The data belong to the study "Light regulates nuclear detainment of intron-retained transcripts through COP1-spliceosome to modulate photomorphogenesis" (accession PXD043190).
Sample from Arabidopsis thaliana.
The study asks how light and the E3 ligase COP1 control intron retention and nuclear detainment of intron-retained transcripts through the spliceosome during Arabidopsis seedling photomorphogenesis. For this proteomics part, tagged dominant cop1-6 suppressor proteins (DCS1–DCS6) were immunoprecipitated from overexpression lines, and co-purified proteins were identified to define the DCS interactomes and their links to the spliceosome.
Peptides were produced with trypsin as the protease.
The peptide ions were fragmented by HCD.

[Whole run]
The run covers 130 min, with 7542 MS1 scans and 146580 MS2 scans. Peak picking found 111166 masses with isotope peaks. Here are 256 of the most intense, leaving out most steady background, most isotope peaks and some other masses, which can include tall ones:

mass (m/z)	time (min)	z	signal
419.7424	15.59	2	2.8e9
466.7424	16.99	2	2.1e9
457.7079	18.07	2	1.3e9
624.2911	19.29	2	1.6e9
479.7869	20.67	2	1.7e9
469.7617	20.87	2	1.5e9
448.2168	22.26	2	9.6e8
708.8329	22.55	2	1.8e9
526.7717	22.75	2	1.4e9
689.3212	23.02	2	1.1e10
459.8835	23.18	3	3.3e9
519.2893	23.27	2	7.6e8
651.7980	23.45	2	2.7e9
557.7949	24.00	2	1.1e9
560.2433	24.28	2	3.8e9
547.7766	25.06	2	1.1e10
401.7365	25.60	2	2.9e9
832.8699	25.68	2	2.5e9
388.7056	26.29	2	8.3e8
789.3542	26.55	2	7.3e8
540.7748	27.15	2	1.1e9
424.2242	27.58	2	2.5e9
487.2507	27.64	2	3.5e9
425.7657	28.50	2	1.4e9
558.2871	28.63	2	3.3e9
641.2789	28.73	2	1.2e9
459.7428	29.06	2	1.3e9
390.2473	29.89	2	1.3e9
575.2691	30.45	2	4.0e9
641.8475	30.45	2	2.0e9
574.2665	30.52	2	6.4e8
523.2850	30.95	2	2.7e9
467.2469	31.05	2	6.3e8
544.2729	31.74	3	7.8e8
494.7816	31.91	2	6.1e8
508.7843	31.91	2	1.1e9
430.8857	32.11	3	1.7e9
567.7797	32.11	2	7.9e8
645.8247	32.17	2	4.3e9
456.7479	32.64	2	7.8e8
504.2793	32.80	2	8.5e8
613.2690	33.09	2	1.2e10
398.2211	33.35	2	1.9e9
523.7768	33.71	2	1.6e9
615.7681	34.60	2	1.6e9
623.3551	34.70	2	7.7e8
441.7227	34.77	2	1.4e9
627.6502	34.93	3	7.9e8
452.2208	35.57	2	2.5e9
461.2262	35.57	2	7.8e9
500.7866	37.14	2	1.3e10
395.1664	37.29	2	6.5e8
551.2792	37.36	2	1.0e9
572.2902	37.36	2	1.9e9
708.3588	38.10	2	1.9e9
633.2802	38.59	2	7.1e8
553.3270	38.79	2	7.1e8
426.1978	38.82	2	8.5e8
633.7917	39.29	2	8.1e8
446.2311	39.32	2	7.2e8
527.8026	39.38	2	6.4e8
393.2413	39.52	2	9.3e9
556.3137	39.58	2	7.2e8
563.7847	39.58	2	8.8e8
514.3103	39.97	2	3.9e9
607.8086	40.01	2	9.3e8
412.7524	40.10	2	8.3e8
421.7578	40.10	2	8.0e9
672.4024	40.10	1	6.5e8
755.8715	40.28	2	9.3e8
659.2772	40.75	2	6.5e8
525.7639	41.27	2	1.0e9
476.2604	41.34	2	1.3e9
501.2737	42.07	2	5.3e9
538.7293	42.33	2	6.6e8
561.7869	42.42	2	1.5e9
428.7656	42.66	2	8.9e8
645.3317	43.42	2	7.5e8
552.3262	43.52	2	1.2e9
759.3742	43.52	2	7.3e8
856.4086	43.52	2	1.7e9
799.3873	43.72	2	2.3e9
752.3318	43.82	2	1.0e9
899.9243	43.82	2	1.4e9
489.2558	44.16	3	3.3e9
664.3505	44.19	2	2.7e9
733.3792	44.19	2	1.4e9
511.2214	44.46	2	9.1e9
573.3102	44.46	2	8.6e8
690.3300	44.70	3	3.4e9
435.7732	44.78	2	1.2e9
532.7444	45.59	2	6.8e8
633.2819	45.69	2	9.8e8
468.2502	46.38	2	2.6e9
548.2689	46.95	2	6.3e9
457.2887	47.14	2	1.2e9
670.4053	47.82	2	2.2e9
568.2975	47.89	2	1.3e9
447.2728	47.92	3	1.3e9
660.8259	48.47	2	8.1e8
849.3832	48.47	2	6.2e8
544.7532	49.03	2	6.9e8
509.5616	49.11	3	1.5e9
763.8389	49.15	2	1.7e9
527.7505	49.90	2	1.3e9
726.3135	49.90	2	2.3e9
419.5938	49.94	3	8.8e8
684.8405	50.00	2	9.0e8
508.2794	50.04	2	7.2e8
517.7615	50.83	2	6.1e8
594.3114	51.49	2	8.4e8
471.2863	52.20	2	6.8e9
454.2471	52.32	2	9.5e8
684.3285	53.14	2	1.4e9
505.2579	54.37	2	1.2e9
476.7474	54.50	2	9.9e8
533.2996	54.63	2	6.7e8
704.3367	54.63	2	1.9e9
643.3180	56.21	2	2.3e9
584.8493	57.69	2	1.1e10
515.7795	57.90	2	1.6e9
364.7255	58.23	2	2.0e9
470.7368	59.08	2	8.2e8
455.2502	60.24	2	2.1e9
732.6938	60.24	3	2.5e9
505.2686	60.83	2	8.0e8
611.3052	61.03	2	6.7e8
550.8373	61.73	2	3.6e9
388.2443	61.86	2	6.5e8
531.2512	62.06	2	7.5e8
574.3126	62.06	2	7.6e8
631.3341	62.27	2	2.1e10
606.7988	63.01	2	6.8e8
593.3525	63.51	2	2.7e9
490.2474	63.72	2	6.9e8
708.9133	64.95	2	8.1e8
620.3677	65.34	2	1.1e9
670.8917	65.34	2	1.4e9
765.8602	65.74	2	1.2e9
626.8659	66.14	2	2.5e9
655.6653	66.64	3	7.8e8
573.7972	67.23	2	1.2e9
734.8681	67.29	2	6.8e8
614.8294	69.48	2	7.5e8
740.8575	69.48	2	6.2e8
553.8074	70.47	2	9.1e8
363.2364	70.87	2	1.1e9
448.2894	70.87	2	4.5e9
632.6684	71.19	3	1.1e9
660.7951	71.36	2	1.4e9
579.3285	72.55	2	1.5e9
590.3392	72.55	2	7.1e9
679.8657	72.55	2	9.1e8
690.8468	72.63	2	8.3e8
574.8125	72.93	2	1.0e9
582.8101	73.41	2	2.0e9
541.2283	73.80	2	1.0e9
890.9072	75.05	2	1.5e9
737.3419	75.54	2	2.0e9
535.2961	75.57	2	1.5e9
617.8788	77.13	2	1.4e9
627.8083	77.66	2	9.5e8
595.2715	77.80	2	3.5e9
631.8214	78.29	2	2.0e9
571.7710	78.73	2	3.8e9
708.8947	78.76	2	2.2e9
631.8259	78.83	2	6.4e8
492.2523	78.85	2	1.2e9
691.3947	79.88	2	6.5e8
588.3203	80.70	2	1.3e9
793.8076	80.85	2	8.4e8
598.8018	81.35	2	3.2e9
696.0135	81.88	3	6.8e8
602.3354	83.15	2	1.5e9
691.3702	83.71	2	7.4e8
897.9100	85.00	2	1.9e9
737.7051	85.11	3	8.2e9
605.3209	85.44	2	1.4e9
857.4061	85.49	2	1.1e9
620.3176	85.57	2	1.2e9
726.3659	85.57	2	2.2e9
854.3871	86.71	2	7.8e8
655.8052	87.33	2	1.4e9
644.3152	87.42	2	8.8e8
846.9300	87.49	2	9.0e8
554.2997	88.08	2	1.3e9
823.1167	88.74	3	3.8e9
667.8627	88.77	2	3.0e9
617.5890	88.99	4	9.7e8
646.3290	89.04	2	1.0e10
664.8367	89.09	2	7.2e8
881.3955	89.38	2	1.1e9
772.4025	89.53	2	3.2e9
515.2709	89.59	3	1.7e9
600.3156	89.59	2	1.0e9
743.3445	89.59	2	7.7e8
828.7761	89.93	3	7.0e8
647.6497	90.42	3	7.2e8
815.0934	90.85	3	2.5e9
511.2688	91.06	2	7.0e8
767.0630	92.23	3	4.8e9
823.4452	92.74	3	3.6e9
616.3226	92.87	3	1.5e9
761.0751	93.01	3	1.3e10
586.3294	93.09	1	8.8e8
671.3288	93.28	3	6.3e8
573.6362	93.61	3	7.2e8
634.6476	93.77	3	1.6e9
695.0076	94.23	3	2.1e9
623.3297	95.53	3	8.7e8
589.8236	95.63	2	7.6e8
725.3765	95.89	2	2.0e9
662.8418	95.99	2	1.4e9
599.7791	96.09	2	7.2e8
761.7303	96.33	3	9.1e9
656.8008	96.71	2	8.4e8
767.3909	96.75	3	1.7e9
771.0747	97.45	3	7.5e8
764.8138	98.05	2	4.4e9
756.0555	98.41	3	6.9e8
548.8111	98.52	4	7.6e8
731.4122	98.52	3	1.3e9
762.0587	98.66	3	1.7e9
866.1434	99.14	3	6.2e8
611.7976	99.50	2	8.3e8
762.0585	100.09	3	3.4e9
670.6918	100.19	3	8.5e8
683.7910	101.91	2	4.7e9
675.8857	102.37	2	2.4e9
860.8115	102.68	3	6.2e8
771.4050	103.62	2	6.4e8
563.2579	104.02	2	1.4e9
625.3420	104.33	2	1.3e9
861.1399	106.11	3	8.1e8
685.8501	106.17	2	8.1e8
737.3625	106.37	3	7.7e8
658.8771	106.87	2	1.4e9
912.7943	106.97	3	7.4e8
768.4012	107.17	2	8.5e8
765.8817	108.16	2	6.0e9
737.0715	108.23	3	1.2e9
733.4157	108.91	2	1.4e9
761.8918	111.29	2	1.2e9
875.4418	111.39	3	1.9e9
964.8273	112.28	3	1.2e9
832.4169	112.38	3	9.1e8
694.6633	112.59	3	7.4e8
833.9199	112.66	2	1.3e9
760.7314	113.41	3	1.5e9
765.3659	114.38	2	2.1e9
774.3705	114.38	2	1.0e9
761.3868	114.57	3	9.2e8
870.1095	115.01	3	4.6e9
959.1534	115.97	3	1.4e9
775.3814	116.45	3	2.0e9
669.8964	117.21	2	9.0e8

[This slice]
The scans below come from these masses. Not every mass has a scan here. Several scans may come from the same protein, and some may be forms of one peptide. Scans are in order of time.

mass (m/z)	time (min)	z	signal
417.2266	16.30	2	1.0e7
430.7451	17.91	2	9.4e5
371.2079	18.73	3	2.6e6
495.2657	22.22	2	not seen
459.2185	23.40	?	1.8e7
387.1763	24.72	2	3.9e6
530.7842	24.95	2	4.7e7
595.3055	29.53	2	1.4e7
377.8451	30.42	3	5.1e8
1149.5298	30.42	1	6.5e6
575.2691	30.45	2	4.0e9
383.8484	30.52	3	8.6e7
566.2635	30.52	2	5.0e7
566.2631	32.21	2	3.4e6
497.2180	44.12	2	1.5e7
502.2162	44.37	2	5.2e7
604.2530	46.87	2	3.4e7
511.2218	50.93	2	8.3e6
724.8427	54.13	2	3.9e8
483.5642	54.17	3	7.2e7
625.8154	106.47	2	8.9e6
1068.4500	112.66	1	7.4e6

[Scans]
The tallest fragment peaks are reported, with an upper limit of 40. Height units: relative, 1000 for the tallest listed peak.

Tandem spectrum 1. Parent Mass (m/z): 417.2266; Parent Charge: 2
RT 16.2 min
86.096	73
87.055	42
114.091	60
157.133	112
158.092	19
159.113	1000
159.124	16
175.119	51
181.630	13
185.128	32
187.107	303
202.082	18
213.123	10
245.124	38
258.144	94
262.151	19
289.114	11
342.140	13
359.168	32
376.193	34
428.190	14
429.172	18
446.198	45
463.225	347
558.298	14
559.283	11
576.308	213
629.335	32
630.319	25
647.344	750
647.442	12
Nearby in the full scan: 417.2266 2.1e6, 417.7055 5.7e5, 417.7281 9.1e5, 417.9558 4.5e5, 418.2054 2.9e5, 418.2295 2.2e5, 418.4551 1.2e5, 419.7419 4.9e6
What it could be:
1. SVAISNSR, firm, 99%
From: DEAD-box ATP-dependent RNA helicase 35 (RH35, Q9LU46)
Peak annotations: 175.119 y1 +R, 262.151 y2 +S, 376.193 y3 +N, 463.225 y4 +S, 576.308 y5 +I, 647.344 y6 +A, 187.107 b2 +SV, 258.144 b3 +A, 158.092 y1-NH3, 245.124 y2-NH3, 359.168 y3-NH3, 446.198 y4-NH3, 558.298 y5-H2O, 559.283 y5-NH3, 629.335 y6-H2O, 630.319 y6-NH3, 159.113 a2, 157.133 int. AI-CO, 185.128 int. AI, 202.082 int. SN, 289.114 int. SNS, 86.096 imm L/I, 87.055 imm N

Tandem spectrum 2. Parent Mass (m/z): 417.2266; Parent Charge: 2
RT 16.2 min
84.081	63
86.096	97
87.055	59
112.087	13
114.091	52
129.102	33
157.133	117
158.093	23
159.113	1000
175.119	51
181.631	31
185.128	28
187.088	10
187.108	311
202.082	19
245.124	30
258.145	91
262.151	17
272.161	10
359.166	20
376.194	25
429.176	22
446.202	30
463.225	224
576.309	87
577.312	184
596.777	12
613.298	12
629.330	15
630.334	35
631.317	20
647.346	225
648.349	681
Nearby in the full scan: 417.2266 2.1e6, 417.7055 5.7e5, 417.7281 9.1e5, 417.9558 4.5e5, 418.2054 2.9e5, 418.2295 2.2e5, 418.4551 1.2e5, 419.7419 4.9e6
The same precursor as scan 1 and at about the same time. Shared peaks include that scan's b2, b3, y1, y2, y3, y4, y5 and y6.
What it could be:
1. SVAISNSR, firm, 99%
From: DEAD-box ATP-dependent RNA helicase 35 (RH35, Q9LU46)
Peak annotations: 175.119 y1 +R, 262.151 y2 +S, 376.194 y3 +N, 463.225 y4 +S, 576.309 y5 +I, 647.346 y6 +A, 187.108 b2 +SV, 258.145 b3 +A, 158.093 y1-NH3, 245.124 y2-NH3, 359.166 y3-NH3, 446.202 y4-NH3, 629.330 y6-H2O, 159.113 a2, 157.133 int. AI-CO, 185.128 int. AI, 202.082 int. SN, 272.161 int. AIS, 86.096 imm L/I, 87.055 imm N, 112.087 imm R-NH3

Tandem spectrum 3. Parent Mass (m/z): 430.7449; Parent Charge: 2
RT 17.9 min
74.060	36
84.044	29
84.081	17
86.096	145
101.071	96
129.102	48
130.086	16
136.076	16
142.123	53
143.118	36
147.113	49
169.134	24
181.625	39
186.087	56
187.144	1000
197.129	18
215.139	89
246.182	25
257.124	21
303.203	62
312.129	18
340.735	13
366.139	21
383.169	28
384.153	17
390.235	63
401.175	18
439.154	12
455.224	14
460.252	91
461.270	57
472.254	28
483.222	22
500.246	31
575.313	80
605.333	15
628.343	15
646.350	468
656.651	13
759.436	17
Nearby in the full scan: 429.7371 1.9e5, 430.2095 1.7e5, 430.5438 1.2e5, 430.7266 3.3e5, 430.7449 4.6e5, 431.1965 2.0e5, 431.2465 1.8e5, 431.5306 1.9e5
What it could be:
1. TIANASGVK, firm, 99%
From: DEAD-box ATP-dependent RNA helicase 35 (RH35, Q9LU46) (or a close relative)
Peak annotations: 147.113 y1 +K, 246.182 y2 +V, 303.203 y3 +G, 390.235 y4 +S, 461.270 y5 +A, 575.313 y6 +N, 646.350 y7 +A, 759.436 y8 +I, 215.139 b2 +TI, 129.102 y1-H2O, 130.086 y1-NH3, 628.343 y7-H2O, 197.129 b2-H2O, 74.060 a1, 187.144 a2, 186.087 int. AN, 257.124 int. ANA, 84.081 imm K-NH3, 86.096 imm L/I

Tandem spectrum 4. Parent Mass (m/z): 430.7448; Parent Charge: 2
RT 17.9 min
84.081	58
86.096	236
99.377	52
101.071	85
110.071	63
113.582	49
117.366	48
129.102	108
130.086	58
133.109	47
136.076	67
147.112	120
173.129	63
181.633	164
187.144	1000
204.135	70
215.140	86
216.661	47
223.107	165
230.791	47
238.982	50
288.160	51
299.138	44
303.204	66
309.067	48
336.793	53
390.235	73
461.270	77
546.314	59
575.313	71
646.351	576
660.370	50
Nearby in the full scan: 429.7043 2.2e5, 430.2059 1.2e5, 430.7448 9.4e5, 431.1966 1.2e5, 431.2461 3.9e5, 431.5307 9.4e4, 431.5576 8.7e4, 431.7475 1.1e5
The same precursor as scan 3 and at about the same time. The peaks in common include that scan's b2, y1, y3, y4, y5, y6 and y7.
What it could be:
1. TIANASGVK, firm, 99%
From: DEAD-box ATP-dependent RNA helicase 35 (RH35, Q9LU46) (or a close relative)
Peak annotations: 147.112 y1 +K, 303.204 y3 +GV, 390.235 y4 +S, 461.270 y5 +A, 575.313 y6 +N, 288.160 y6++, 646.351 y7 +A, 215.140 b2 +TI, 129.102 y1-H2O, 130.086 y1-NH3, 187.144 a2, 84.081 imm K-NH3, 86.096 imm L/I

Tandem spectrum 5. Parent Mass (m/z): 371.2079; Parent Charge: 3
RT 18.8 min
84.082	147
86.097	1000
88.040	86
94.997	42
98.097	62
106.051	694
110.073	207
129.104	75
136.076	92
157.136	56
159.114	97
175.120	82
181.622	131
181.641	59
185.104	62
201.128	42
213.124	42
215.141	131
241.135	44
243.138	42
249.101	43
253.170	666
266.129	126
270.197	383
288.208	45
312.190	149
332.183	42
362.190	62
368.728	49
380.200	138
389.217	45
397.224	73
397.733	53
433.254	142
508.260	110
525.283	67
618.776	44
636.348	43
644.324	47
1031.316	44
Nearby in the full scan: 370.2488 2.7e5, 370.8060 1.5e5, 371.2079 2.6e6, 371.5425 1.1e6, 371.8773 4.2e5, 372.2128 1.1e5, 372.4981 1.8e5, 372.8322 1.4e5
What it could be:
1. LEHQKSVAIS, firm, 99%
From: DEAD-box ATP-dependent RNA helicase 35 (RH35, Q9LU46)
Peak annotations: 106.051 y1 +S, 243.138 b2 +LE, 380.200 b3 +H, 508.260 b4 +Q, 636.348 b5 +K, 362.190 b6++ +S, 88.040 y1-H2O, 201.128 y2-H2O, 215.141 a2, 266.129 int. HQ, 84.082 imm K-NH3, 86.097 imm L/I, 110.073 imm H

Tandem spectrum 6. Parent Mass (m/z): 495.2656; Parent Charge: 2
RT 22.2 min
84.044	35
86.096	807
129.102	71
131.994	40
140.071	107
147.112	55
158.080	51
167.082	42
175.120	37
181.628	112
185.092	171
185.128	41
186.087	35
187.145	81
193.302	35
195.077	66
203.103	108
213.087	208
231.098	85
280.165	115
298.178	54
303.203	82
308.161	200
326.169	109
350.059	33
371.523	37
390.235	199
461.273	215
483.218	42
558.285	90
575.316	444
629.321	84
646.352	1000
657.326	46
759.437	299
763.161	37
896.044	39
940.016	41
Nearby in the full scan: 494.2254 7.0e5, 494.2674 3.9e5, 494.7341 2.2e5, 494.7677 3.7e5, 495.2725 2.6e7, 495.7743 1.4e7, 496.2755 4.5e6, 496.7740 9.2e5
Compared with scan 3, this peptide measures about 129.04 Da heavier. Recurring here: that scan's y1, y3, y4, y5, y6, y7 and y8.
What it could be:
1. ETIANASGVK, firm, 99%
From: DEAD-box ATP-dependent RNA helicase 35 (RH35, Q9LU46) (or a close relative)
Peak annotations: 147.112 y1 +K, 303.203 y3 +GV, 390.235 y4 +S, 461.273 y5 +A, 575.316 y6 +N, 646.352 y7 +A, 759.437 y8 +I, 231.098 b2 +ET, 129.102 y1-H2O, 558.285 y6-NH3, 629.321 y7-NH3, 213.087 b2-H2O, 326.169 b3-H2O, 203.103 a2, 185.128 int. IA, 186.087 int. AN, 84.044 imm E-H2O, 86.096 imm L/I

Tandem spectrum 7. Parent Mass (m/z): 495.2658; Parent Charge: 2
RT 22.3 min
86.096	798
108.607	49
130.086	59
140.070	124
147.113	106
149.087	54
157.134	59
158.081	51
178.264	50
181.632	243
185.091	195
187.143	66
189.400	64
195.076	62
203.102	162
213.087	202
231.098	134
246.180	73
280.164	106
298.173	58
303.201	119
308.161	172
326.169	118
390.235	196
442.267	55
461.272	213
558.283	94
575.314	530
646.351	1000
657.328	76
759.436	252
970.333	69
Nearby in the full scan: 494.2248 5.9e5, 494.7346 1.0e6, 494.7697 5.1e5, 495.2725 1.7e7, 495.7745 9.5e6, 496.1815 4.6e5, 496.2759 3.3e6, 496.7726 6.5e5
The same precursor as scan 6 and at about the same time. The peaks in common include scan 6's b2, y1, y3, y4, y5, y6, y7 and y8.
What it could be:
1. ETIANASGVK, firm, 99%
From: DEAD-box ATP-dependent RNA helicase 35 (RH35, Q9LU46) (or a close relative)
Peak annotations: 147.113 y1 +K, 246.180 y2 +V, 303.201 y3 +G, 390.235 y4 +S, 461.272 y5 +A, 575.314 y6 +N, 646.351 y7 +A, 759.436 y8 +I, 231.098 b2 +ET, 130.086 y1-NH3, 558.283 y6-NH3, 213.087 b2-H2O, 326.169 b3-H2O, 203.102 a2, 86.096 imm L/I

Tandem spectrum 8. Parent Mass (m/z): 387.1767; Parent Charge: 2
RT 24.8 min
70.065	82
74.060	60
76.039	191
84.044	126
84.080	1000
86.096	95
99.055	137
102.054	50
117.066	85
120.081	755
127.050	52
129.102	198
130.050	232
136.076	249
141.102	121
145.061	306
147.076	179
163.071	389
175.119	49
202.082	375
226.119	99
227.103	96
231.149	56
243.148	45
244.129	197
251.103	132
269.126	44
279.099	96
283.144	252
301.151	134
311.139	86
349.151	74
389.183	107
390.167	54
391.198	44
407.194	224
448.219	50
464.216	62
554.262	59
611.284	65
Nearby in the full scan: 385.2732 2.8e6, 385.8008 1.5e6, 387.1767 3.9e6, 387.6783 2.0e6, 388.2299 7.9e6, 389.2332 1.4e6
What it could be:
1. KDYFGSG, firm, 99%
From: DEAD-box ATP-dependent RNA helicase 35 (RH35, Q9LU46)
Peak annotations: 76.039 y1 +G, 163.071 y2 +S, 244.129 b2 +KD, 407.194 b3 +Y, 554.262 b4 +F, 611.284 b5 +G, 145.061 y2-H2O, 202.082 y3-H2O, 349.151 y4-H2O, 226.119 b2-H2O, 227.103 b2-NH3, 389.183 b3-H2O, 390.167 b3-NH3, 251.103 int. DY-CO, 279.099 int. DY, 283.144 int. YF-CO, 311.139 int. YF, 84.080 imm K-NH3, 120.081 imm F, 136.076 imm Y

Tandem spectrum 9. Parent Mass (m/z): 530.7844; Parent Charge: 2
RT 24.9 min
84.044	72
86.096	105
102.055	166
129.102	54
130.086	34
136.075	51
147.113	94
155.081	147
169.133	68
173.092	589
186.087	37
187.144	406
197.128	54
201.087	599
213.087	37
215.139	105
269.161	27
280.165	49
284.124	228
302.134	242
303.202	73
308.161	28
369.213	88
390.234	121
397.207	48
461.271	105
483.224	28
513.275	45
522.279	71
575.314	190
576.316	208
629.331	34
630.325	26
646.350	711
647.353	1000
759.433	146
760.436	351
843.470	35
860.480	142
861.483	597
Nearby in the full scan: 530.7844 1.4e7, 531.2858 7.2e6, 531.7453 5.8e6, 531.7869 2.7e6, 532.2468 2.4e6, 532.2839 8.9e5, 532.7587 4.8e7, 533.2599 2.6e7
Against scan 7, this peptide measures about 71.04 Da heavier. Recurring here: scan 7's y1, y3, y4, y5, y6, y7 and y8. Moved by the same mass: that scan's b2 to 302.134 (b3 here).
What it could be:
1. AETIANASGVK, firm, 99%
From: DEAD-box ATP-dependent RNA helicase 35 (RH35, Q9LU46)
Peak annotations: 147.113 y1 +K, 303.202 y3 +GV, 390.234 y4 +S, 461.271 y5 +A, 575.314 y6 +N, 646.350 y7 +A, 759.433 y8 +I, 860.480 y9 +T, 201.087 b2 +AE, 302.134 b3 +T, 129.102 y1-H2O, 130.086 y1-NH3, 629.331 y7-NH3, 284.124 b3-H2O, 397.207 b4-H2O, 173.092 a2, 186.087 int. AN, 187.144 int. TI-CO, 197.128 int. TI-H2O, 215.139 int. TI, 84.044 imm E-H2O, 86.096 imm L/I, 102.055 imm E

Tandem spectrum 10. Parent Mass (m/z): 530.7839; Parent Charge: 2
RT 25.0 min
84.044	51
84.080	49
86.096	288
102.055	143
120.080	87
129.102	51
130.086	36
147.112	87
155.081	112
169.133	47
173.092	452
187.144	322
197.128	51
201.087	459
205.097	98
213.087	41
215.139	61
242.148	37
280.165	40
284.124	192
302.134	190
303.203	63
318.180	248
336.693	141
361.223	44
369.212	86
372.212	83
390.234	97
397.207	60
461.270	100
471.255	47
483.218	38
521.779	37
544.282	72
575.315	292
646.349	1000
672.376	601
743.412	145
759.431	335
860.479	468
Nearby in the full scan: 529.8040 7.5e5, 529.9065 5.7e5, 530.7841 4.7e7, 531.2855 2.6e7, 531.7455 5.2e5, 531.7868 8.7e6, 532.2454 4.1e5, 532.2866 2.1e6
The same precursor as scan 9 and at about the same time. Recurring here: that scan's y1, y3, y4, y5, y6, y7, y8 and y9.
What it could be:
1. AETIANASGVK, firm, 99%
From: DEAD-box ATP-dependent RNA helicase 35 (RH35, Q9LU46)
Peak annotations: 147.112 y1 +K, 303.203 y3 +GV, 390.234 y4 +S, 461.270 y5 +A, 575.315 y6 +N, 646.349 y7 +A, 759.431 y8 +I, 860.479 y9 +T, 201.087 b2 +AE, 302.134 b3 +T, 129.102 y1-H2O, 130.086 y1-NH3, 284.124 b3-H2O, 397.207 b4-H2O, 173.092 a2, 521.779 precursor-H2O++, 187.144 int. TI-CO, 197.128 int. TI-H2O, 215.139 int. TI, 84.044 imm E-H2O, 84.080 imm K-NH3, 86.096 imm L/I, 102.055 imm E

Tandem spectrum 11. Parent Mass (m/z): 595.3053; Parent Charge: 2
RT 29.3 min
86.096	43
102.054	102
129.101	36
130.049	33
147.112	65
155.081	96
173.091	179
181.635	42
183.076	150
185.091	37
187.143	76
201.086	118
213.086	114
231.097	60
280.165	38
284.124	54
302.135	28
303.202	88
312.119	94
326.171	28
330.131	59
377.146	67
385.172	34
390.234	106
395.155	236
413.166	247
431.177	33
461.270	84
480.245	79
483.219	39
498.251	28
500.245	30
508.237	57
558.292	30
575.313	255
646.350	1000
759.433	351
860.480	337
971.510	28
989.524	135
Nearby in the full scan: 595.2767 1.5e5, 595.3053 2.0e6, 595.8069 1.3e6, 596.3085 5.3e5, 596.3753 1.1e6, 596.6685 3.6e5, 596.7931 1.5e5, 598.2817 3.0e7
Relative to scan 9, the neutral mass is about 129.04 Da heavier. The peaks in common include scan 9's y1, y3, y4, y5, y6, y7, y8 and y9. Shifted by that mass: that scan's b2 to 330.131 (b3 here), b3 to 431.177 (b4 here).
What it could be:
1. EAETIANASGVK, firm, 99%
From: DEAD-box ATP-dependent RNA helicase 35 (RH35, Q9LU46)
Peak annotations: 147.112 y1 +K, 303.202 y3 +GV, 390.234 y4 +S, 461.270 y5 +A, 575.313 y6 +N, 646.350 y7 +A, 759.433 y8 +I, 860.480 y9 +T, 989.524 y10 +E, 201.086 b2 +EA, 330.131 b3 +E, 431.177 b4 +T, 129.101 y1-H2O, 558.292 y6-NH3, 971.510 y10-H2O, 183.076 b2-H2O, 312.119 b3-H2O, 413.166 b4-H2O, 102.054 a1, 173.091 a2, 302.135 a3, 213.086 int. ET-H2O, 231.097 int. ET, 86.096 imm L/I

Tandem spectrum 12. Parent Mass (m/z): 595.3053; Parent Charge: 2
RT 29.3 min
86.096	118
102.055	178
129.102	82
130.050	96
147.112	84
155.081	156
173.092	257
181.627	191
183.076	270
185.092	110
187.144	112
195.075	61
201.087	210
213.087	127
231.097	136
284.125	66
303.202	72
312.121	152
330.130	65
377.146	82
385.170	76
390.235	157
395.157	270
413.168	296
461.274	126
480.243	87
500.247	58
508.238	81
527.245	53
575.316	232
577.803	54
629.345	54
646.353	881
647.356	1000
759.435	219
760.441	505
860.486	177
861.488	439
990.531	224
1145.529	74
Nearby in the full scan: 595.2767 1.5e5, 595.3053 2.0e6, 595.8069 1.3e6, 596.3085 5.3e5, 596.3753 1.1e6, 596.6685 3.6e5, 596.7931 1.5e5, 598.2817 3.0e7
The same precursor as scan 11 and at about the same time. Recurring here: scan 11's y1, y3, y4, y5, y6, y7, y8 and y9.
What it could be:
1. EAETIANASGVK, firm, 99%
From: DEAD-box ATP-dependent RNA helicase 35 (RH35, Q9LU46)
Peak annotations: 147.112 y1 +K, 303.202 y3 +GV, 390.235 y4 +S, 461.274 y5 +A, 575.316 y6 +N, 646.353 y7 +A, 759.435 y8 +I, 860.486 y9 +T, 201.087 b2 +EA, 330.130 b3 +E, 129.102 y1-H2O, 183.076 b2-H2O, 312.121 b3-H2O, 413.168 b4-H2O, 102.055 a1, 173.092 a2, 213.087 int. ET-H2O, 231.097 int. ET, 86.096 imm L/I

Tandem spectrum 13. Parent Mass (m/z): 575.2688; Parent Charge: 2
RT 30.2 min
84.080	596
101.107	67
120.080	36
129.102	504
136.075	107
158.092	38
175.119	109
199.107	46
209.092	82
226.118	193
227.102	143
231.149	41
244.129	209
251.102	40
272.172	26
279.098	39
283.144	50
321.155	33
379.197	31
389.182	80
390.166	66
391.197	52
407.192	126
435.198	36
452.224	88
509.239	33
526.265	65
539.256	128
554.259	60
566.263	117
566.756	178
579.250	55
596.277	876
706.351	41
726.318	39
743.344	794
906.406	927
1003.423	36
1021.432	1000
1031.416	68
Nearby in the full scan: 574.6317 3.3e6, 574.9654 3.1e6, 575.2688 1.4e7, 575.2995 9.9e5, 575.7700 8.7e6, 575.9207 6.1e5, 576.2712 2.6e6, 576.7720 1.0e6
Against scan 8, this peptide measures about 376.18 Da heavier. Shared peaks include scan 8's b2, b3 and b4. Shifted by that mass: scan 8's y1 to 452.224 (y4 here), y2 to 539.256 (y5 here).
What it could be:
1. KDYFGSGGYR, firm, 99%
From: DEAD-box ATP-dependent RNA helicase 35 (RH35, Q9LU46)
Peak annotations: 175.119 y1 +R, 452.224 y4 +GGY, 539.256 y5 +S, 596.277 y6 +G, 743.344 y7 +F, 906.406 y8 +Y, 1021.432 y9 +D, 244.129 b2 +KD, 407.192 b3 +Y, 554.259 b4 +F, 158.092 y1-NH3, 321.155 y2-NH3, 435.198 y4-NH3, 579.250 y6-NH3, 726.318 y7-NH3, 1003.423 y9-H2O, 226.118 b2-H2O, 227.102 b2-NH3, 389.182 b3-H2O, 390.166 b3-NH3, 101.107 a1, 379.197 a3, 526.265 a4, 566.263 precursor-H2O++, 566.756 precursor-NH3++, 251.102 int. DY-CO, 279.098 int. DY, 84.080 imm K-NH3, 120.080 imm F, 136.075 imm Y

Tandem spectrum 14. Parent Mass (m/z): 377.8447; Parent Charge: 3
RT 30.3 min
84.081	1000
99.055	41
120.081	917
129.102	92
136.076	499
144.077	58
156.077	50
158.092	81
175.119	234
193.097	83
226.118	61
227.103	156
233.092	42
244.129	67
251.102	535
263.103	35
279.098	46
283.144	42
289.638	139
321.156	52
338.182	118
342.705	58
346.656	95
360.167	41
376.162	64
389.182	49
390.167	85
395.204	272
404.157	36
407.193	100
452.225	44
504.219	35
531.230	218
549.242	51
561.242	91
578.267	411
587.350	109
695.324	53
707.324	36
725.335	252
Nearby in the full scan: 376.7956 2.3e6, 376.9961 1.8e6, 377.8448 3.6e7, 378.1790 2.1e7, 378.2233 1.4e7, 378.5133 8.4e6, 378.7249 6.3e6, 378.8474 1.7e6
Against scan 13, the neutral mass is about 18.01 Da lighter. The peaks in common include scan 13's b2, b3, y1 and y4. Shifted by that mass: scan 13's y6 to 578.267, y7 to 725.335.
What it could be:
1. KDYFGS[-18.0106]GGYR, good, 90%
From: DEAD-box ATP-dependent RNA helicase 35 (RH35, Q9LU46)
Peak annotations: 175.119 y1 +R, 338.182 y2 +Y, 395.204 y3 +G, 452.225 y4 +G, 578.267 y6 +GS[-18.0106], 289.638 y6++, 725.335 y7 +F, 244.129 b2 +KD, 407.193 b3 +Y, 158.092 y1-NH3, 321.156 y2-NH3, 504.219 y5-NH3, 561.242 y6-NH3, 707.324 y7-H2O, 226.118 b2-H2O, 227.103 b2-NH3, 389.182 b3-H2O, 390.167 b3-NH3, 251.102 int. DY-CO, 279.098 int. DY, 84.081 imm K-NH3, 120.081 imm F, 136.076 imm Y

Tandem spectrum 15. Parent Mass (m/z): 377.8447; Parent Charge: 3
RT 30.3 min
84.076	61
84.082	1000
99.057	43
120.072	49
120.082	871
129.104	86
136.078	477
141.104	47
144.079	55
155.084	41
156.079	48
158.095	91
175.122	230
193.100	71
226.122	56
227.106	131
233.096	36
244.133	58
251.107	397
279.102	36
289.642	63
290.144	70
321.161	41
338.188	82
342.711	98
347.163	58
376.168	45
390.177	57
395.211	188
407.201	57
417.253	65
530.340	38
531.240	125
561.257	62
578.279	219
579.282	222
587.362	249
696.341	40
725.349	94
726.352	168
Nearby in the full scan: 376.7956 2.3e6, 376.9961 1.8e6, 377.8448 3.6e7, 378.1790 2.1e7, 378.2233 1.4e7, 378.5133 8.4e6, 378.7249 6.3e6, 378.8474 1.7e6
Same precursor as scan 14 and at about the same time. Recurring here: scan 14's b2, b3, y1, y2, y3, y6, y6++ and y7.
What it could be:
1. KDYFGS[-18.0106]GGYR, good, 85%
From: DEAD-box ATP-dependent RNA helicase 35 (RH35, Q9LU46)
Peak annotations: 175.122 y1 +R, 338.188 y2 +Y, 395.211 y3 +G, 578.279 y6 +GS[-18.0106]G, 289.642 y6++, 725.349 y7 +F, 244.133 b2 +KD, 407.201 b3 +Y, 158.095 y1-NH3, 321.161 y2-NH3, 561.257 y6-NH3, 226.122 b2-H2O, 227.106 b2-NH3, 251.107 int. DY-CO, 279.102 int. DY, 84.082 imm K-NH3, 120.082 imm F, 136.078 imm Y

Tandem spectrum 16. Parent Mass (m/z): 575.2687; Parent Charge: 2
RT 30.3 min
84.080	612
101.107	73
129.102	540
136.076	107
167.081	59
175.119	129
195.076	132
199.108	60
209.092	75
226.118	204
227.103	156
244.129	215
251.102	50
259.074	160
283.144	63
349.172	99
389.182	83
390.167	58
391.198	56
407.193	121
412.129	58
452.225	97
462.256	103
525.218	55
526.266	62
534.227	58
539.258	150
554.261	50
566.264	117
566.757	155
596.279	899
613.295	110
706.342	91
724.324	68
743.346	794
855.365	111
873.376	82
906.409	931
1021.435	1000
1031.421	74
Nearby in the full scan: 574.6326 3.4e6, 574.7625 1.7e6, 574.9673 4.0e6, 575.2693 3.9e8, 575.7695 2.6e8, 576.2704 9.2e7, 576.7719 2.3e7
Same precursor as scan 13 and at about the same time. The peaks in common include that scan's b4, y1, y4, y5, y6, y7, y8 and y9.
What it could be:
1. KDYFGSGGYR, firm, 99%
From: DEAD-box ATP-dependent RNA helicase 35 (RH35, Q9LU46)
Peak annotations: 175.119 y1 +R, 452.225 y4 +GGY, 539.258 y5 +S, 596.279 y6 +G, 743.346 y7 +F, 906.409 y8 +Y, 1021.435 y9 +D, 244.129 b2 +KD, 407.193 b3 +Y, 554.261 b4 +F, 226.118 b2-H2O, 227.103 b2-NH3, 389.182 b3-H2O, 390.167 b3-NH3, 101.107 a1, 526.266 a4, 566.264 precursor-H2O++, 566.757 precursor-NH3++, 84.080 imm K-NH3, 136.076 imm Y

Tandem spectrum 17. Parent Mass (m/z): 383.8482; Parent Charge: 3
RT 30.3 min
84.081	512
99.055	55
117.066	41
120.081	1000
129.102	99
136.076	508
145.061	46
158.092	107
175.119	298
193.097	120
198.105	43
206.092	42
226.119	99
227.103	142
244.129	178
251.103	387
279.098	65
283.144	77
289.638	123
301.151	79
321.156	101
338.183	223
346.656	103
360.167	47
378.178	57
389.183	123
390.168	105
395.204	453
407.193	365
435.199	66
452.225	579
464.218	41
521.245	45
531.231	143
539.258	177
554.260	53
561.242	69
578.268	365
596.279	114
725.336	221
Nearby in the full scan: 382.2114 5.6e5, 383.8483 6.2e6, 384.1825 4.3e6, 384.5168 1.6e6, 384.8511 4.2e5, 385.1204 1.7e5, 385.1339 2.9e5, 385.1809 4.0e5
Same neutral mass as scan 16, in a different charge state and at about the same time. The peaks in common include that scan's b2, b3, b4, y1, y4, y5 and y6.
What it could be:
1. KDYFGSGGYR, firm, 99%
From: DEAD-box ATP-dependent RNA helicase 35 (RH35, Q9LU46)
Peak annotations: 175.119 y1 +R, 338.183 y2 +Y, 395.204 y3 +G, 198.105 y3++, 452.225 y4 +G, 539.258 y5 +S, 596.279 y6 +G, 244.129 b2 +KD, 407.193 b3 +Y, 554.260 b4 +F, 158.092 y1-NH3, 321.156 y2-NH3, 435.199 y4-NH3, 521.245 y5-H2O, 578.268 y6-H2O, 289.638 y6-H2O++, 725.336 y7-H2O, 226.119 b2-H2O, 227.103 b2-NH3, 389.183 b3-H2O, 390.168 b3-NH3, 117.066 int. GS-CO, 145.061 int. GS, 251.103 int. DY-CO, 279.098 int. DY, 84.081 imm K-NH3, 120.081 imm F, 136.076 imm Y

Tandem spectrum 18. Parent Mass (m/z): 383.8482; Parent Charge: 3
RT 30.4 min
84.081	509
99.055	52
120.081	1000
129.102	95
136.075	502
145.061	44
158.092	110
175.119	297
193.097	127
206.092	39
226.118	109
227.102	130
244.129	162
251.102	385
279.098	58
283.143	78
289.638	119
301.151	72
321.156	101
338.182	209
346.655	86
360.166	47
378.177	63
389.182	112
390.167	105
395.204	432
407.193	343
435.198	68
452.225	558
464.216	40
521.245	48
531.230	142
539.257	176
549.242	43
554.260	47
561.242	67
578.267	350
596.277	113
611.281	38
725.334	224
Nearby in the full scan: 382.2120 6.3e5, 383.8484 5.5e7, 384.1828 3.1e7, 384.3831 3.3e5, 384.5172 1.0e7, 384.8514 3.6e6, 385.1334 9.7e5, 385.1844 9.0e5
Same precursor as scan 17 and at about the same time. Shared peaks include that scan's b3, b4, y1, y2, y3, y4, y5 and y6.
What it could be:
1. KDYFGSGGYR, firm, 99%
From: DEAD-box ATP-dependent RNA helicase 35 (RH35, Q9LU46)
Peak annotations: 175.119 y1 +R, 338.182 y2 +Y, 395.204 y3 +G, 452.225 y4 +G, 539.257 y5 +S, 596.277 y6 +G, 244.129 b2 +KD, 407.193 b3 +Y, 554.260 b4 +F, 611.281 b5 +G, 158.092 y1-NH3, 321.156 y2-NH3, 435.198 y4-NH3, 521.245 y5-H2O, 578.267 y6-H2O, 289.638 y6-H2O++, 725.334 y7-H2O, 226.118 b2-H2O, 227.102 b2-NH3, 389.182 b3-H2O, 390.167 b3-NH3, 145.061 int. GS, 251.102 int. DY-CO, 279.098 int. DY, 84.081 imm K-NH3, 120.081 imm F, 136.075 imm Y

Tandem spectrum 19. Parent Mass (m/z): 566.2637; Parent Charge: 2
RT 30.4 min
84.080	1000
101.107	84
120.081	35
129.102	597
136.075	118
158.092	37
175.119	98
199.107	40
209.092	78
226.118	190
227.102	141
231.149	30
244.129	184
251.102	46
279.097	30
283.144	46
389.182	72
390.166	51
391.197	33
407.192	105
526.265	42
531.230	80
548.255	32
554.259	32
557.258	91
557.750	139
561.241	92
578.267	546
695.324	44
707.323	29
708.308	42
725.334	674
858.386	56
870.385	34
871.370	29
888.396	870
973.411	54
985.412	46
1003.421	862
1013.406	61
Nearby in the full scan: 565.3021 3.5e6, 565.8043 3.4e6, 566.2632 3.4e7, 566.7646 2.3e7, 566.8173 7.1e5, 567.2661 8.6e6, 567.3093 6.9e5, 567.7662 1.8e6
Same neutral mass as scan 14, in a different charge state and at about the same time. Shared peaks include scan 14's b2, b3, y1, y6 and y7.
What it could be:
1. KDYFGS[-18.0106]GGYR, good, 85%
From: DEAD-box ATP-dependent RNA helicase 35 (RH35, Q9LU46)
Peak annotations: 175.119 y1 +R, 578.267 y6, 725.334 y7 +F, 888.396 y8 +Y, 1003.421 y9 +D, 244.129 b2 +KD, 407.192 b3 +Y, 554.259 b4 +F, 158.092 y1-NH3, 561.241 y6-NH3, 707.323 y7-H2O, 708.308 y7-NH3, 870.385 y8-H2O, 871.370 y8-NH3, 985.412 y9-H2O, 226.118 b2-H2O, 227.102 b2-NH3, 389.182 b3-H2O, 390.166 b3-NH3, 101.107 a1, 526.265 a4, 557.258 precursor-H2O++, 557.750 precursor-NH3++, 251.102 int. DY-CO, 279.097 int. DY, 84.080 imm K-NH3, 120.081 imm F, 136.075 imm Y

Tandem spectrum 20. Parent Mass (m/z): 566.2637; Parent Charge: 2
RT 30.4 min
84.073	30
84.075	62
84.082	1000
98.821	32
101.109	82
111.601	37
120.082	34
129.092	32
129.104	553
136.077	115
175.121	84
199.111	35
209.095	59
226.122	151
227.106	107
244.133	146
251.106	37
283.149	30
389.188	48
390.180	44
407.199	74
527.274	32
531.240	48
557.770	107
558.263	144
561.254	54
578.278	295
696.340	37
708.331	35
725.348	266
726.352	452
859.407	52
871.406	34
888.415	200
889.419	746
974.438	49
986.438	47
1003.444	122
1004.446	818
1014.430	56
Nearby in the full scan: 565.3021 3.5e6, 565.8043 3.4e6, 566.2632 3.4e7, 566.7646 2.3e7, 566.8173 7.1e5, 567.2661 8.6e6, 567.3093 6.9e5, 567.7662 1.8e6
Same precursor as scan 19 and at about the same time. The peaks in common include that scan's b2, b3, y1, y6, y7, y8 and y9.
What it could be:
1. KDYFGS[-18.0106]GGYR, good, 85%
From: DEAD-box ATP-dependent RNA helicase 35 (RH35, Q9LU46)
Peak annotations: 175.121 y1 +R, 578.278 y6, 725.348 y7 +F, 888.415 y8 +Y, 1003.444 y9 +D, 244.133 b2 +KD, 407.199 b3 +Y, 561.254 y6-NH3, 226.122 b2-H2O, 227.106 b2-NH3, 389.188 b3-H2O, 101.109 a1, 84.082 imm K-NH3, 120.082 imm F, 136.077 imm Y

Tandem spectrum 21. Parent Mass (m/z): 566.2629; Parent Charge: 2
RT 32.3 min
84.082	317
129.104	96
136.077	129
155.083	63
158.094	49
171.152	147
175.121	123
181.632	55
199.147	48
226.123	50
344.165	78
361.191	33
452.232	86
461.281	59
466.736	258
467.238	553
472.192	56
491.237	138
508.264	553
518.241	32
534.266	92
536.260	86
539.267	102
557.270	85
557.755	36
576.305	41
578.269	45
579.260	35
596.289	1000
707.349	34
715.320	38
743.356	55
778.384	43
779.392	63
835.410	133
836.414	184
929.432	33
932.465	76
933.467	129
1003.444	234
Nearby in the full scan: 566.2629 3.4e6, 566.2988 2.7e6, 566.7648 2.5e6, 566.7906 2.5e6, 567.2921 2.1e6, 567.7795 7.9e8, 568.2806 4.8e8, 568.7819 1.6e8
Relative to scan 17, the neutral mass is about 18.01 Da lighter. The peaks in common include scan 17's y1, y4, y5 and y6. Moved by the same mass: that scan's b2 to 226.123, b4 to 536.260.
What it could be:
1. KD[-18.0106]YFGSGGYR, good, 90%
From: DEAD-box ATP-dependent RNA helicase 35 (RH35, Q9LU46)
Peak annotations: 175.121 y1 +R, 452.232 y4 +GGY, 539.267 y5 +S, 596.289 y6 +G, 743.356 y7 +F, 1003.444 y9 +D[-18.0106]Y, 226.123 b2 +KD[-18.0106], 536.260 b4 +YF, 158.094 y1-NH3, 579.260 y6-NH3, 361.191 a3, 508.264 a4, 557.270 precursor-H2O++, 557.755 precursor-NH3++, 84.082 imm K-NH3, 136.077 imm Y

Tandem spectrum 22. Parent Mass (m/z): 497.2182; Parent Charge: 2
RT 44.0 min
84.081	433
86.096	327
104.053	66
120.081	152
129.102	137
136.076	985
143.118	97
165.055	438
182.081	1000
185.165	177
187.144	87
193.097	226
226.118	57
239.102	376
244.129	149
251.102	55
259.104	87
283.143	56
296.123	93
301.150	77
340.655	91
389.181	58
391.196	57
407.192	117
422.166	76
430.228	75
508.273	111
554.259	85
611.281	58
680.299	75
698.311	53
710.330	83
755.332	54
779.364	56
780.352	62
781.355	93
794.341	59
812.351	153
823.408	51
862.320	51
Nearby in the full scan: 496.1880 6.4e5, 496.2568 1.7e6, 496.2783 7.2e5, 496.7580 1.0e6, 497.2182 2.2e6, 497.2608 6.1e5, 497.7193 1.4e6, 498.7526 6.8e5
Relative to scan 17, the neutral mass is about 156.10 Da lighter. The peaks in common include scan 17's b2, b3 and b4. Moved by the same mass: scan 17's y2 to 182.081 (y1 here), y3 to 239.102 (y2 here), y4 to 296.123 (y3 here).
What it could be:
1. KDYFGSGGY, firm, 99%
From: DEAD-box ATP-dependent RNA helicase 35 (RH35, Q9LU46)
Peak annotations: 182.081 y1 +Y, 239.102 y2 +G, 296.123 y3 +G, 244.129 b2 +KD, 407.192 b3 +Y, 554.259 b4 +F, 611.281 b5 +G, 698.311 b6 +S, 755.332 b7 +G, 812.351 b8 +G, 422.166 y5-H2O, 226.118 b2-H2O, 389.181 b3-H2O, 680.299 b6-H2O, 340.655 b6-H2O++, 794.341 b8-H2O, 259.104 int. GSGG, 84.081 imm K-NH3, 120.081 imm F, 136.076 imm Y

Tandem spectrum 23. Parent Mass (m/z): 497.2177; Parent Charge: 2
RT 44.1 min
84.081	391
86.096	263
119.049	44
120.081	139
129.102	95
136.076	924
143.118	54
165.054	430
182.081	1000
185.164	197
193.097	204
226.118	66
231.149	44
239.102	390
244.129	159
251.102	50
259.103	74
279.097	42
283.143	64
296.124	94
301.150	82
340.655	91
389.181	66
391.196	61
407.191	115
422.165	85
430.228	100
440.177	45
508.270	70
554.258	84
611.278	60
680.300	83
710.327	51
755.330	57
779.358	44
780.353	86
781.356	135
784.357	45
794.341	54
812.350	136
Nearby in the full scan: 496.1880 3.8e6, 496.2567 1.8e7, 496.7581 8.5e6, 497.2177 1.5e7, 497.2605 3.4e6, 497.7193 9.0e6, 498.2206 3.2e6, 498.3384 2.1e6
Same precursor as scan 22 and at about the same time. Recurring here: scan 22's b3, b4, b5, b7, b8, y1, y2 and y3.
What it could be:
1. KDYFGSGGY, firm, 99%
From: DEAD-box ATP-dependent RNA helicase 35 (RH35, Q9LU46)
Peak annotations: 182.081 y1 +Y, 239.102 y2 +G, 296.124 y3 +G, 440.177 y5 +GS, 244.129 b2 +KD, 407.191 b3 +Y, 554.258 b4 +F, 611.278 b5 +G, 755.330 b7 +SG, 812.350 b8 +G, 422.165 y5-H2O, 226.118 b2-H2O, 389.181 b3-H2O, 680.300 b6-H2O, 340.655 b6-H2O++, 794.341 b8-H2O, 784.357 a8, 251.102 int. DY-CO, 259.103 int. GSGG, 279.097 int. DY, 84.081 imm K-NH3, 120.081 imm F, 136.076 imm Y

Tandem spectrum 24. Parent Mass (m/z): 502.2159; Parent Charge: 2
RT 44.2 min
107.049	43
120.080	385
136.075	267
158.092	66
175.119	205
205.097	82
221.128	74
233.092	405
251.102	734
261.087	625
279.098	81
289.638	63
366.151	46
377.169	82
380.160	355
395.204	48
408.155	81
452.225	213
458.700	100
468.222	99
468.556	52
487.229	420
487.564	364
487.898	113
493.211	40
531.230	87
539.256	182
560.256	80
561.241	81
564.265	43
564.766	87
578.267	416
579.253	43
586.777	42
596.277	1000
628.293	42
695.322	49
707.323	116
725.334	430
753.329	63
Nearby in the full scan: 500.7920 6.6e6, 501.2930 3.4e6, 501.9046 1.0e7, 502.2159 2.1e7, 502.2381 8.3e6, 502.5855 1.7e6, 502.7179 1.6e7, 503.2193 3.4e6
What it could be: unknown

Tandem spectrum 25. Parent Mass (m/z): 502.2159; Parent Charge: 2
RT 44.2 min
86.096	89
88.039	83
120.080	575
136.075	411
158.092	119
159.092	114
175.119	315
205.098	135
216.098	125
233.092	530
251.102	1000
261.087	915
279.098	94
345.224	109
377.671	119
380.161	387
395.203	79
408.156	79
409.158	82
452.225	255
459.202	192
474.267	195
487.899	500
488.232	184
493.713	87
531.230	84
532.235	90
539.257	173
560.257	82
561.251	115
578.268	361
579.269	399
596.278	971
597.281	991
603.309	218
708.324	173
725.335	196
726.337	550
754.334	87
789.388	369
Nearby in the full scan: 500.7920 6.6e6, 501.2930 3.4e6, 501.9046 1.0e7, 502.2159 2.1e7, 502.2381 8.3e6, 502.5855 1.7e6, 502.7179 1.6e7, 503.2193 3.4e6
Compared with scan 21, this peptide measures about 128.09 Da lighter. Shared peaks include scan 21's y1, y4, y5 and y6. Shifted by that mass: that scan's b4 to 408.156 (b3 here).
What it could be:
1. D[-18.0106]YFGSGGYR, tentative, 60%
2. DYFGS[-18.0106]GGYR, speculative, 10%
The doubt is over which residue is modified.
From: DEAD-box ATP-dependent RNA helicase 35 (RH35, Q9LU46), if the peptide is right
Peak annotations for the leading candidate: 175.119 y1 +R, 395.203 y3 +GY, 452.225 y4 +G, 539.257 y5 +S, 596.278 y6 +G, 261.087 b2 +D[-18.0106]Y, 408.156 b3 +F, 158.092 y1-NH3, 578.268 y6-H2O, 725.335 y7-H2O, 233.092 a2, 380.161 a3, 205.098 int. FG, 120.080 imm F, 136.075 imm Y

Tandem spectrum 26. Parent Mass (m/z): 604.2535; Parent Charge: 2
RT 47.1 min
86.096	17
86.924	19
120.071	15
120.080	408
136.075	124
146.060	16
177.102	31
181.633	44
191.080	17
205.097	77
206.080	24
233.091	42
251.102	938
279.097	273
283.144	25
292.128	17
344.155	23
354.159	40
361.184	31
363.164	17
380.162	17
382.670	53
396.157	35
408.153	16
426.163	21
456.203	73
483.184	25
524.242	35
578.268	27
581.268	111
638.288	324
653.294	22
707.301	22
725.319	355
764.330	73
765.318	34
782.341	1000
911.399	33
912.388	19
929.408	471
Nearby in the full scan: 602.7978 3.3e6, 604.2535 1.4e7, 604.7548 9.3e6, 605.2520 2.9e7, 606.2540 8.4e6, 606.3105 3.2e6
What it could be:
1. DYFGSGGYRGE, firm, 99%
From: DEAD-box ATP-dependent RNA helicase 35 (RH35, Q9LU46)
Peak annotations: 361.184 y3 +RGE, 524.242 y4 +Y, 581.268 y5 +G, 638.288 y6 +G, 725.319 y7 +S, 363.164 y7++, 782.341 y8 +G, 929.408 y9 +F, 279.097 b2 +DY, 426.163 b3 +F, 483.184 b4 +G, 344.155 y3-NH3, 354.159 y7-H2O++, 764.330 y8-H2O, 765.318 y8-NH3, 382.670 y8-H2O++, 911.399 y9-H2O, 912.388 y9-NH3, 456.203 y9-H2O++, 408.153 b3-H2O, 251.102 a2, 177.102 int. FG-CO, 205.097 int. FG, 292.128 int. FGS, 120.080 imm F, 136.075 imm Y

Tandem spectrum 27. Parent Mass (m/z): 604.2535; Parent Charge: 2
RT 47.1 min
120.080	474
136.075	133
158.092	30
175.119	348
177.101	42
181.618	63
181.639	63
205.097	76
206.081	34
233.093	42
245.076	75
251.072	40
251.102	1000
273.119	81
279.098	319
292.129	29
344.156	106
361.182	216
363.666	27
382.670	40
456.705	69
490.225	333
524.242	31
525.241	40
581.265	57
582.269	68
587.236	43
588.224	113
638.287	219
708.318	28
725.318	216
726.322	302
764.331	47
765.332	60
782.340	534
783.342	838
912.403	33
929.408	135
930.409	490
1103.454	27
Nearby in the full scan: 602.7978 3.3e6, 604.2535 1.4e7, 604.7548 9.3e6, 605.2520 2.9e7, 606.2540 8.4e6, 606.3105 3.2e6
Same precursor as scan 26 and at about the same time. Shared peaks include scan 26's b2, y3, y4, y5, y6, y7, y8 and y9.
What it could be:
1. DYFGSGGYRGE, firm, 99%
From: DEAD-box ATP-dependent RNA helicase 35 (RH35, Q9LU46)
Peak annotations: 361.182 y3 +RGE, 524.242 y4 +Y, 581.265 y5 +G, 638.287 y6 +G, 725.318 y7 +S, 782.340 y8 +G, 929.408 y9 +F, 279.098 b2 +DY, 344.156 y3-NH3, 764.331 y8-H2O, 382.670 y8-H2O++, 251.102 a2, 177.101 int. FG-CO, 205.097 int. FG, 292.129 int. FGS, 120.080 imm F, 136.075 imm Y

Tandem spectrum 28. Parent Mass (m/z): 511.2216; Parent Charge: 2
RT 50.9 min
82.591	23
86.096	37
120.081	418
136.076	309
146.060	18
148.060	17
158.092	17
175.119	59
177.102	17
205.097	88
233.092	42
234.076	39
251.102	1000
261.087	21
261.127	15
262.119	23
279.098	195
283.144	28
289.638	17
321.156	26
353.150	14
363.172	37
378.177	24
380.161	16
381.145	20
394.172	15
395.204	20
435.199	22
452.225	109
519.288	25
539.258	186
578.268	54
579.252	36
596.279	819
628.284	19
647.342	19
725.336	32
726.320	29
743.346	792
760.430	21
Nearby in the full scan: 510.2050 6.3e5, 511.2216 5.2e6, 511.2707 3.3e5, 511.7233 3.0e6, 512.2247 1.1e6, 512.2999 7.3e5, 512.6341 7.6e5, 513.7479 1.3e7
Relative to scan 17, the neutral mass is about 128.09 Da lighter. Recurring here: scan 17's y1, y3, y4, y5 and y6. Moved by the same mass: that scan's b3 to 279.098 (b2 here).
What it could be:
1. DYFGSGGYR, firm, 99%
From: DEAD-box ATP-dependent RNA helicase 35 (RH35, Q9LU46)
Peak annotations: 175.119 y1 +R, 395.204 y3 +GY, 452.225 y4 +G, 539.258 y5 +S, 596.279 y6 +G, 743.346 y7 +F, 279.098 b2 +DY, 158.092 y1-NH3, 321.156 y2-NH3, 378.177 y3-NH3, 435.199 y4-NH3, 261.127 y5-H2O++, 578.268 y6-H2O, 579.252 y6-NH3, 289.638 y6-H2O++, 725.336 y7-H2O, 726.320 y7-NH3, 363.172 y7-H2O++, 261.087 b2-H2O, 251.102 a2, 177.102 int. FG-CO, 205.097 int. FG, 120.081 imm F, 136.076 imm Y

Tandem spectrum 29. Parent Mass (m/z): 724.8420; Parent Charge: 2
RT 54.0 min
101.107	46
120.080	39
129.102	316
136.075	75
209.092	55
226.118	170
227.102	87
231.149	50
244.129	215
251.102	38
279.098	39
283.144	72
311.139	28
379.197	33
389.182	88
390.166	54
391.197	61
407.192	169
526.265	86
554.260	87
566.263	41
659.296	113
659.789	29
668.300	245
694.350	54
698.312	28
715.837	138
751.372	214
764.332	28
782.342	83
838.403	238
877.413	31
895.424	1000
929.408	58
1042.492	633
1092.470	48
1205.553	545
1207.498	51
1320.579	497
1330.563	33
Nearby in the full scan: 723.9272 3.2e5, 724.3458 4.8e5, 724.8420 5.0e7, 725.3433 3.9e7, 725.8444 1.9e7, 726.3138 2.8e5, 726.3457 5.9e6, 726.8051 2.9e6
Against scan 13, this peptide measures about 299.15 Da heavier. Recurring here: that scan's b2, b3 and b4. Shifted by that mass: scan 13's y4 to 751.372 (y7 here), y5 to 838.403 (y8 here), y6 to 895.424 (y9 here), y7 to 1042.492 (y10 here), y8 to 1205.553 (y11 here).
What it could be:
1. KDYFGSGGYRGEI, firm, 99%
From: DEAD-box ATP-dependent RNA helicase 35 (RH35, Q9LU46)
Peak annotations: 694.350 y6, 751.372 y7 +G, 838.403 y8 +S, 895.424 y9 +G, 1042.492 y10 +F, 1205.553 y11 +Y, 1320.579 y12 +D, 244.129 b2 +KD, 407.192 b3 +Y, 554.260 b4 +F, 698.312 b6 +GS, 566.263 b10++, 659.296 b12++ +GE, 877.413 y9-H2O, 226.118 b2-H2O, 227.102 b2-NH3, 389.182 b3-H2O, 390.166 b3-NH3, 101.107 a1, 379.197 a3, 526.265 a4, 715.837 precursor-H2O++, 251.102 int. DY-CO, 279.098 int. DY, 283.144 int. YF-CO, 311.139 int. YF, 120.080 imm F, 136.075 imm Y

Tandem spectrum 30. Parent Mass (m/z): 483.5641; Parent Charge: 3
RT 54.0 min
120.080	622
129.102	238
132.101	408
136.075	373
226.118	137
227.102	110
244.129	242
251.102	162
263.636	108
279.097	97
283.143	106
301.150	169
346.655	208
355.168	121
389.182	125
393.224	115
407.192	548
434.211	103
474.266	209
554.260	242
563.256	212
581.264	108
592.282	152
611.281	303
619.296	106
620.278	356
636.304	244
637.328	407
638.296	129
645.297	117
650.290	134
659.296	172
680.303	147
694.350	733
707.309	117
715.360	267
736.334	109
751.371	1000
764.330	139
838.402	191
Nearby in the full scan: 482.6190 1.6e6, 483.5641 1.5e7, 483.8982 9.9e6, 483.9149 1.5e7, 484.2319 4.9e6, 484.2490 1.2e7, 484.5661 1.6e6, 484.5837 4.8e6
Same neutral mass as scan 29, in a different charge state and at about the same time. The peaks in common include that scan's b2, b3, b4, b12++, y6, y7 and y8.
What it could be:
1. KDYFGSGGYRGEI, firm, 99%
From: DEAD-box ATP-dependent RNA helicase 35 (RH35, Q9LU46)
Peak annotations: 132.101 y1 +I, 474.266 y4 +RGE, 637.328 y5 +Y, 694.350 y6 +G, 751.371 y7 +G, 838.402 y8 +S, 244.129 b2 +KD, 407.192 b3 +Y, 554.260 b4 +F, 611.281 b5 +G, 659.296 b12++, 226.118 b2-H2O, 227.102 b2-NH3, 389.182 b3-H2O, 680.303 b6-H2O, 650.290 b12-H2O++, 251.102 int. DY-CO, 279.097 int. DY, 434.211 int. GGYR, 120.080 imm F, 136.075 imm Y

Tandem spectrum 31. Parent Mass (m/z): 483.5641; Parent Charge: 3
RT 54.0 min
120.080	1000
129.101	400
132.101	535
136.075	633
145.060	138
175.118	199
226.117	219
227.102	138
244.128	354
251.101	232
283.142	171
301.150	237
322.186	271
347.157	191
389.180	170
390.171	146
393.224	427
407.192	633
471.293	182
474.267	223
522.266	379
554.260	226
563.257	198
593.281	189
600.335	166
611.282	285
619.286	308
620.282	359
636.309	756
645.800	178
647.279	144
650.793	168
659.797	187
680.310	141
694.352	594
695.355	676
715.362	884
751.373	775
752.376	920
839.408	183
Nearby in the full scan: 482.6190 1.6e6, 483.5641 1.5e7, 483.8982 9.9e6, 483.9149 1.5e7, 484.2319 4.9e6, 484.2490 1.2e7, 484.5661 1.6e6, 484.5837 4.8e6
Same precursor as scan 30 and at about the same time. Shared peaks include that scan's b2, b3, b4, b5, y1, y4, y6 and y7.
What it could be:
1. KDYFGSGGYRGEI, firm, 99%
From: DEAD-box ATP-dependent RNA helicase 35 (RH35, Q9LU46)
Peak annotations: 132.101 y1 +I, 474.267 y4 +RGE, 694.352 y6 +GY, 751.373 y7 +G, 244.128 b2 +KD, 407.192 b3 +Y, 554.260 b4 +F, 611.282 b5 +G, 226.117 b2-H2O, 227.102 b2-NH3, 389.180 b3-H2O, 145.060 int. GS, 120.080 imm F, 136.075 imm Y
Apparently also in the isolation window: KGLTAEDVNEAFR [z=3] - 175.118 y1, 322.186 y2, 393.224 y3, 471.293 b5, 522.266 y4, 600.335 b6, 636.309 y5, 715.362 b7

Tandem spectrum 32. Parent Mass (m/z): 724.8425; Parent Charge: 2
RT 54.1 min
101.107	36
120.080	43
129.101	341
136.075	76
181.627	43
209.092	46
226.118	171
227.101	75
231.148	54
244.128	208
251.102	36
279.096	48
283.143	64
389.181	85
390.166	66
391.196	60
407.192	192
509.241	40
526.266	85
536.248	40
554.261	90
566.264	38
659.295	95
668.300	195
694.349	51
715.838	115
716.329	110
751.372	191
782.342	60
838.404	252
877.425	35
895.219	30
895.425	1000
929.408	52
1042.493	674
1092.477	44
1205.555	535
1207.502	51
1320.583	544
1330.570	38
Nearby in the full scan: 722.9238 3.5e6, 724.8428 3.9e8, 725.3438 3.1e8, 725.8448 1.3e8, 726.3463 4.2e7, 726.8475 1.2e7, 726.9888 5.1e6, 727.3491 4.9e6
Same neutral mass as scan 30, at another charge and at about the same time. The peaks in common include that scan's b2, b3, b4, b12++, y6, y7 and y8.
What it could be:
1. KDYFGSGGYRGEI, firm, 99%
From: DEAD-box ATP-dependent RNA helicase 35 (RH35, Q9LU46)
Peak annotations: 694.349 y6, 751.372 y7 +G, 838.404 y8 +S, 895.425 y9 +G, 1042.493 y10 +F, 1205.555 y11 +Y, 1320.583 y12 +D, 244.128 b2 +KD, 407.192 b3 +Y, 554.261 b4 +F, 566.264 b10++, 659.295 b12++ +GE, 226.118 b2-H2O, 227.101 b2-NH3, 389.181 b3-H2O, 390.166 b3-NH3, 536.248 b4-H2O, 101.107 a1, 526.266 a4, 715.838 precursor-H2O++, 716.329 precursor-NH3++, 251.102 int. DY-CO, 279.096 int. DY, 120.080 imm F, 136.075 imm Y

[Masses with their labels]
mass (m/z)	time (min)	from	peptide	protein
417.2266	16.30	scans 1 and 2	SVAISNSR	RH35
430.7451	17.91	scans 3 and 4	TIANASGVK	RH35 (or a close relative)
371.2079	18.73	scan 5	LEHQKSVAIS	RH35
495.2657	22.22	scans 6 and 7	ETIANASGVK	RH35 (or a close relative)
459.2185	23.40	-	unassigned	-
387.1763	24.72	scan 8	KDYFGSG	RH35
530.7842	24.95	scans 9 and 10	AETIANASGVK	RH35
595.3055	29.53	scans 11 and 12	EAETIANASGVK	RH35
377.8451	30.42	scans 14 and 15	KDYFGS[-18.0106]GGYR	RH35
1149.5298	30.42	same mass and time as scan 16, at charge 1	KDYFGSGGYR	RH35
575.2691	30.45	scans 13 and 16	KDYFGSGGYR	RH35
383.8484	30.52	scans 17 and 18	KDYFGSGGYR	RH35
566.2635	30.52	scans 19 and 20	KDYFGS[-18.0106]GGYR	RH35
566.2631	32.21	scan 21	KD[-18.0106]YFGSGGYR	RH35
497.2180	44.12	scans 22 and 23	KDYFGSGGY	RH35
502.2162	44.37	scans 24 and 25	D[-18.0106]YFGSGGYR (uncertain)	RH35, if the peptide is right
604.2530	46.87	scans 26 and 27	DYFGSGGYRGE	RH35
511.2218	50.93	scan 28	DYFGSGGYR	RH35
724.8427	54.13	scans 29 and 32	KDYFGSGGYRGEI	RH35
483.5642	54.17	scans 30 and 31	KDYFGSGGYRGEI	RH35
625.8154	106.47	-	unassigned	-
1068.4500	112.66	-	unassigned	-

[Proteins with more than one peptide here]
- Scans 1, 2, 3, 4, 5, 6, 7, 8, 9, 10, 11, 12, 13, 14, 15, 16, 17, 18, 19, 20, 21, 22, 23, 26, 27, 28, 29, 30, 31 and 32: 12 peptides of DEAD-box ATP-dependent RNA helicase 35 (RH35, Q9LU46). These scans cover residues 537-548 and 566-591 of its 591 residues. 2 of the peptides could also come from a close relative. Scan 25 may belong here too.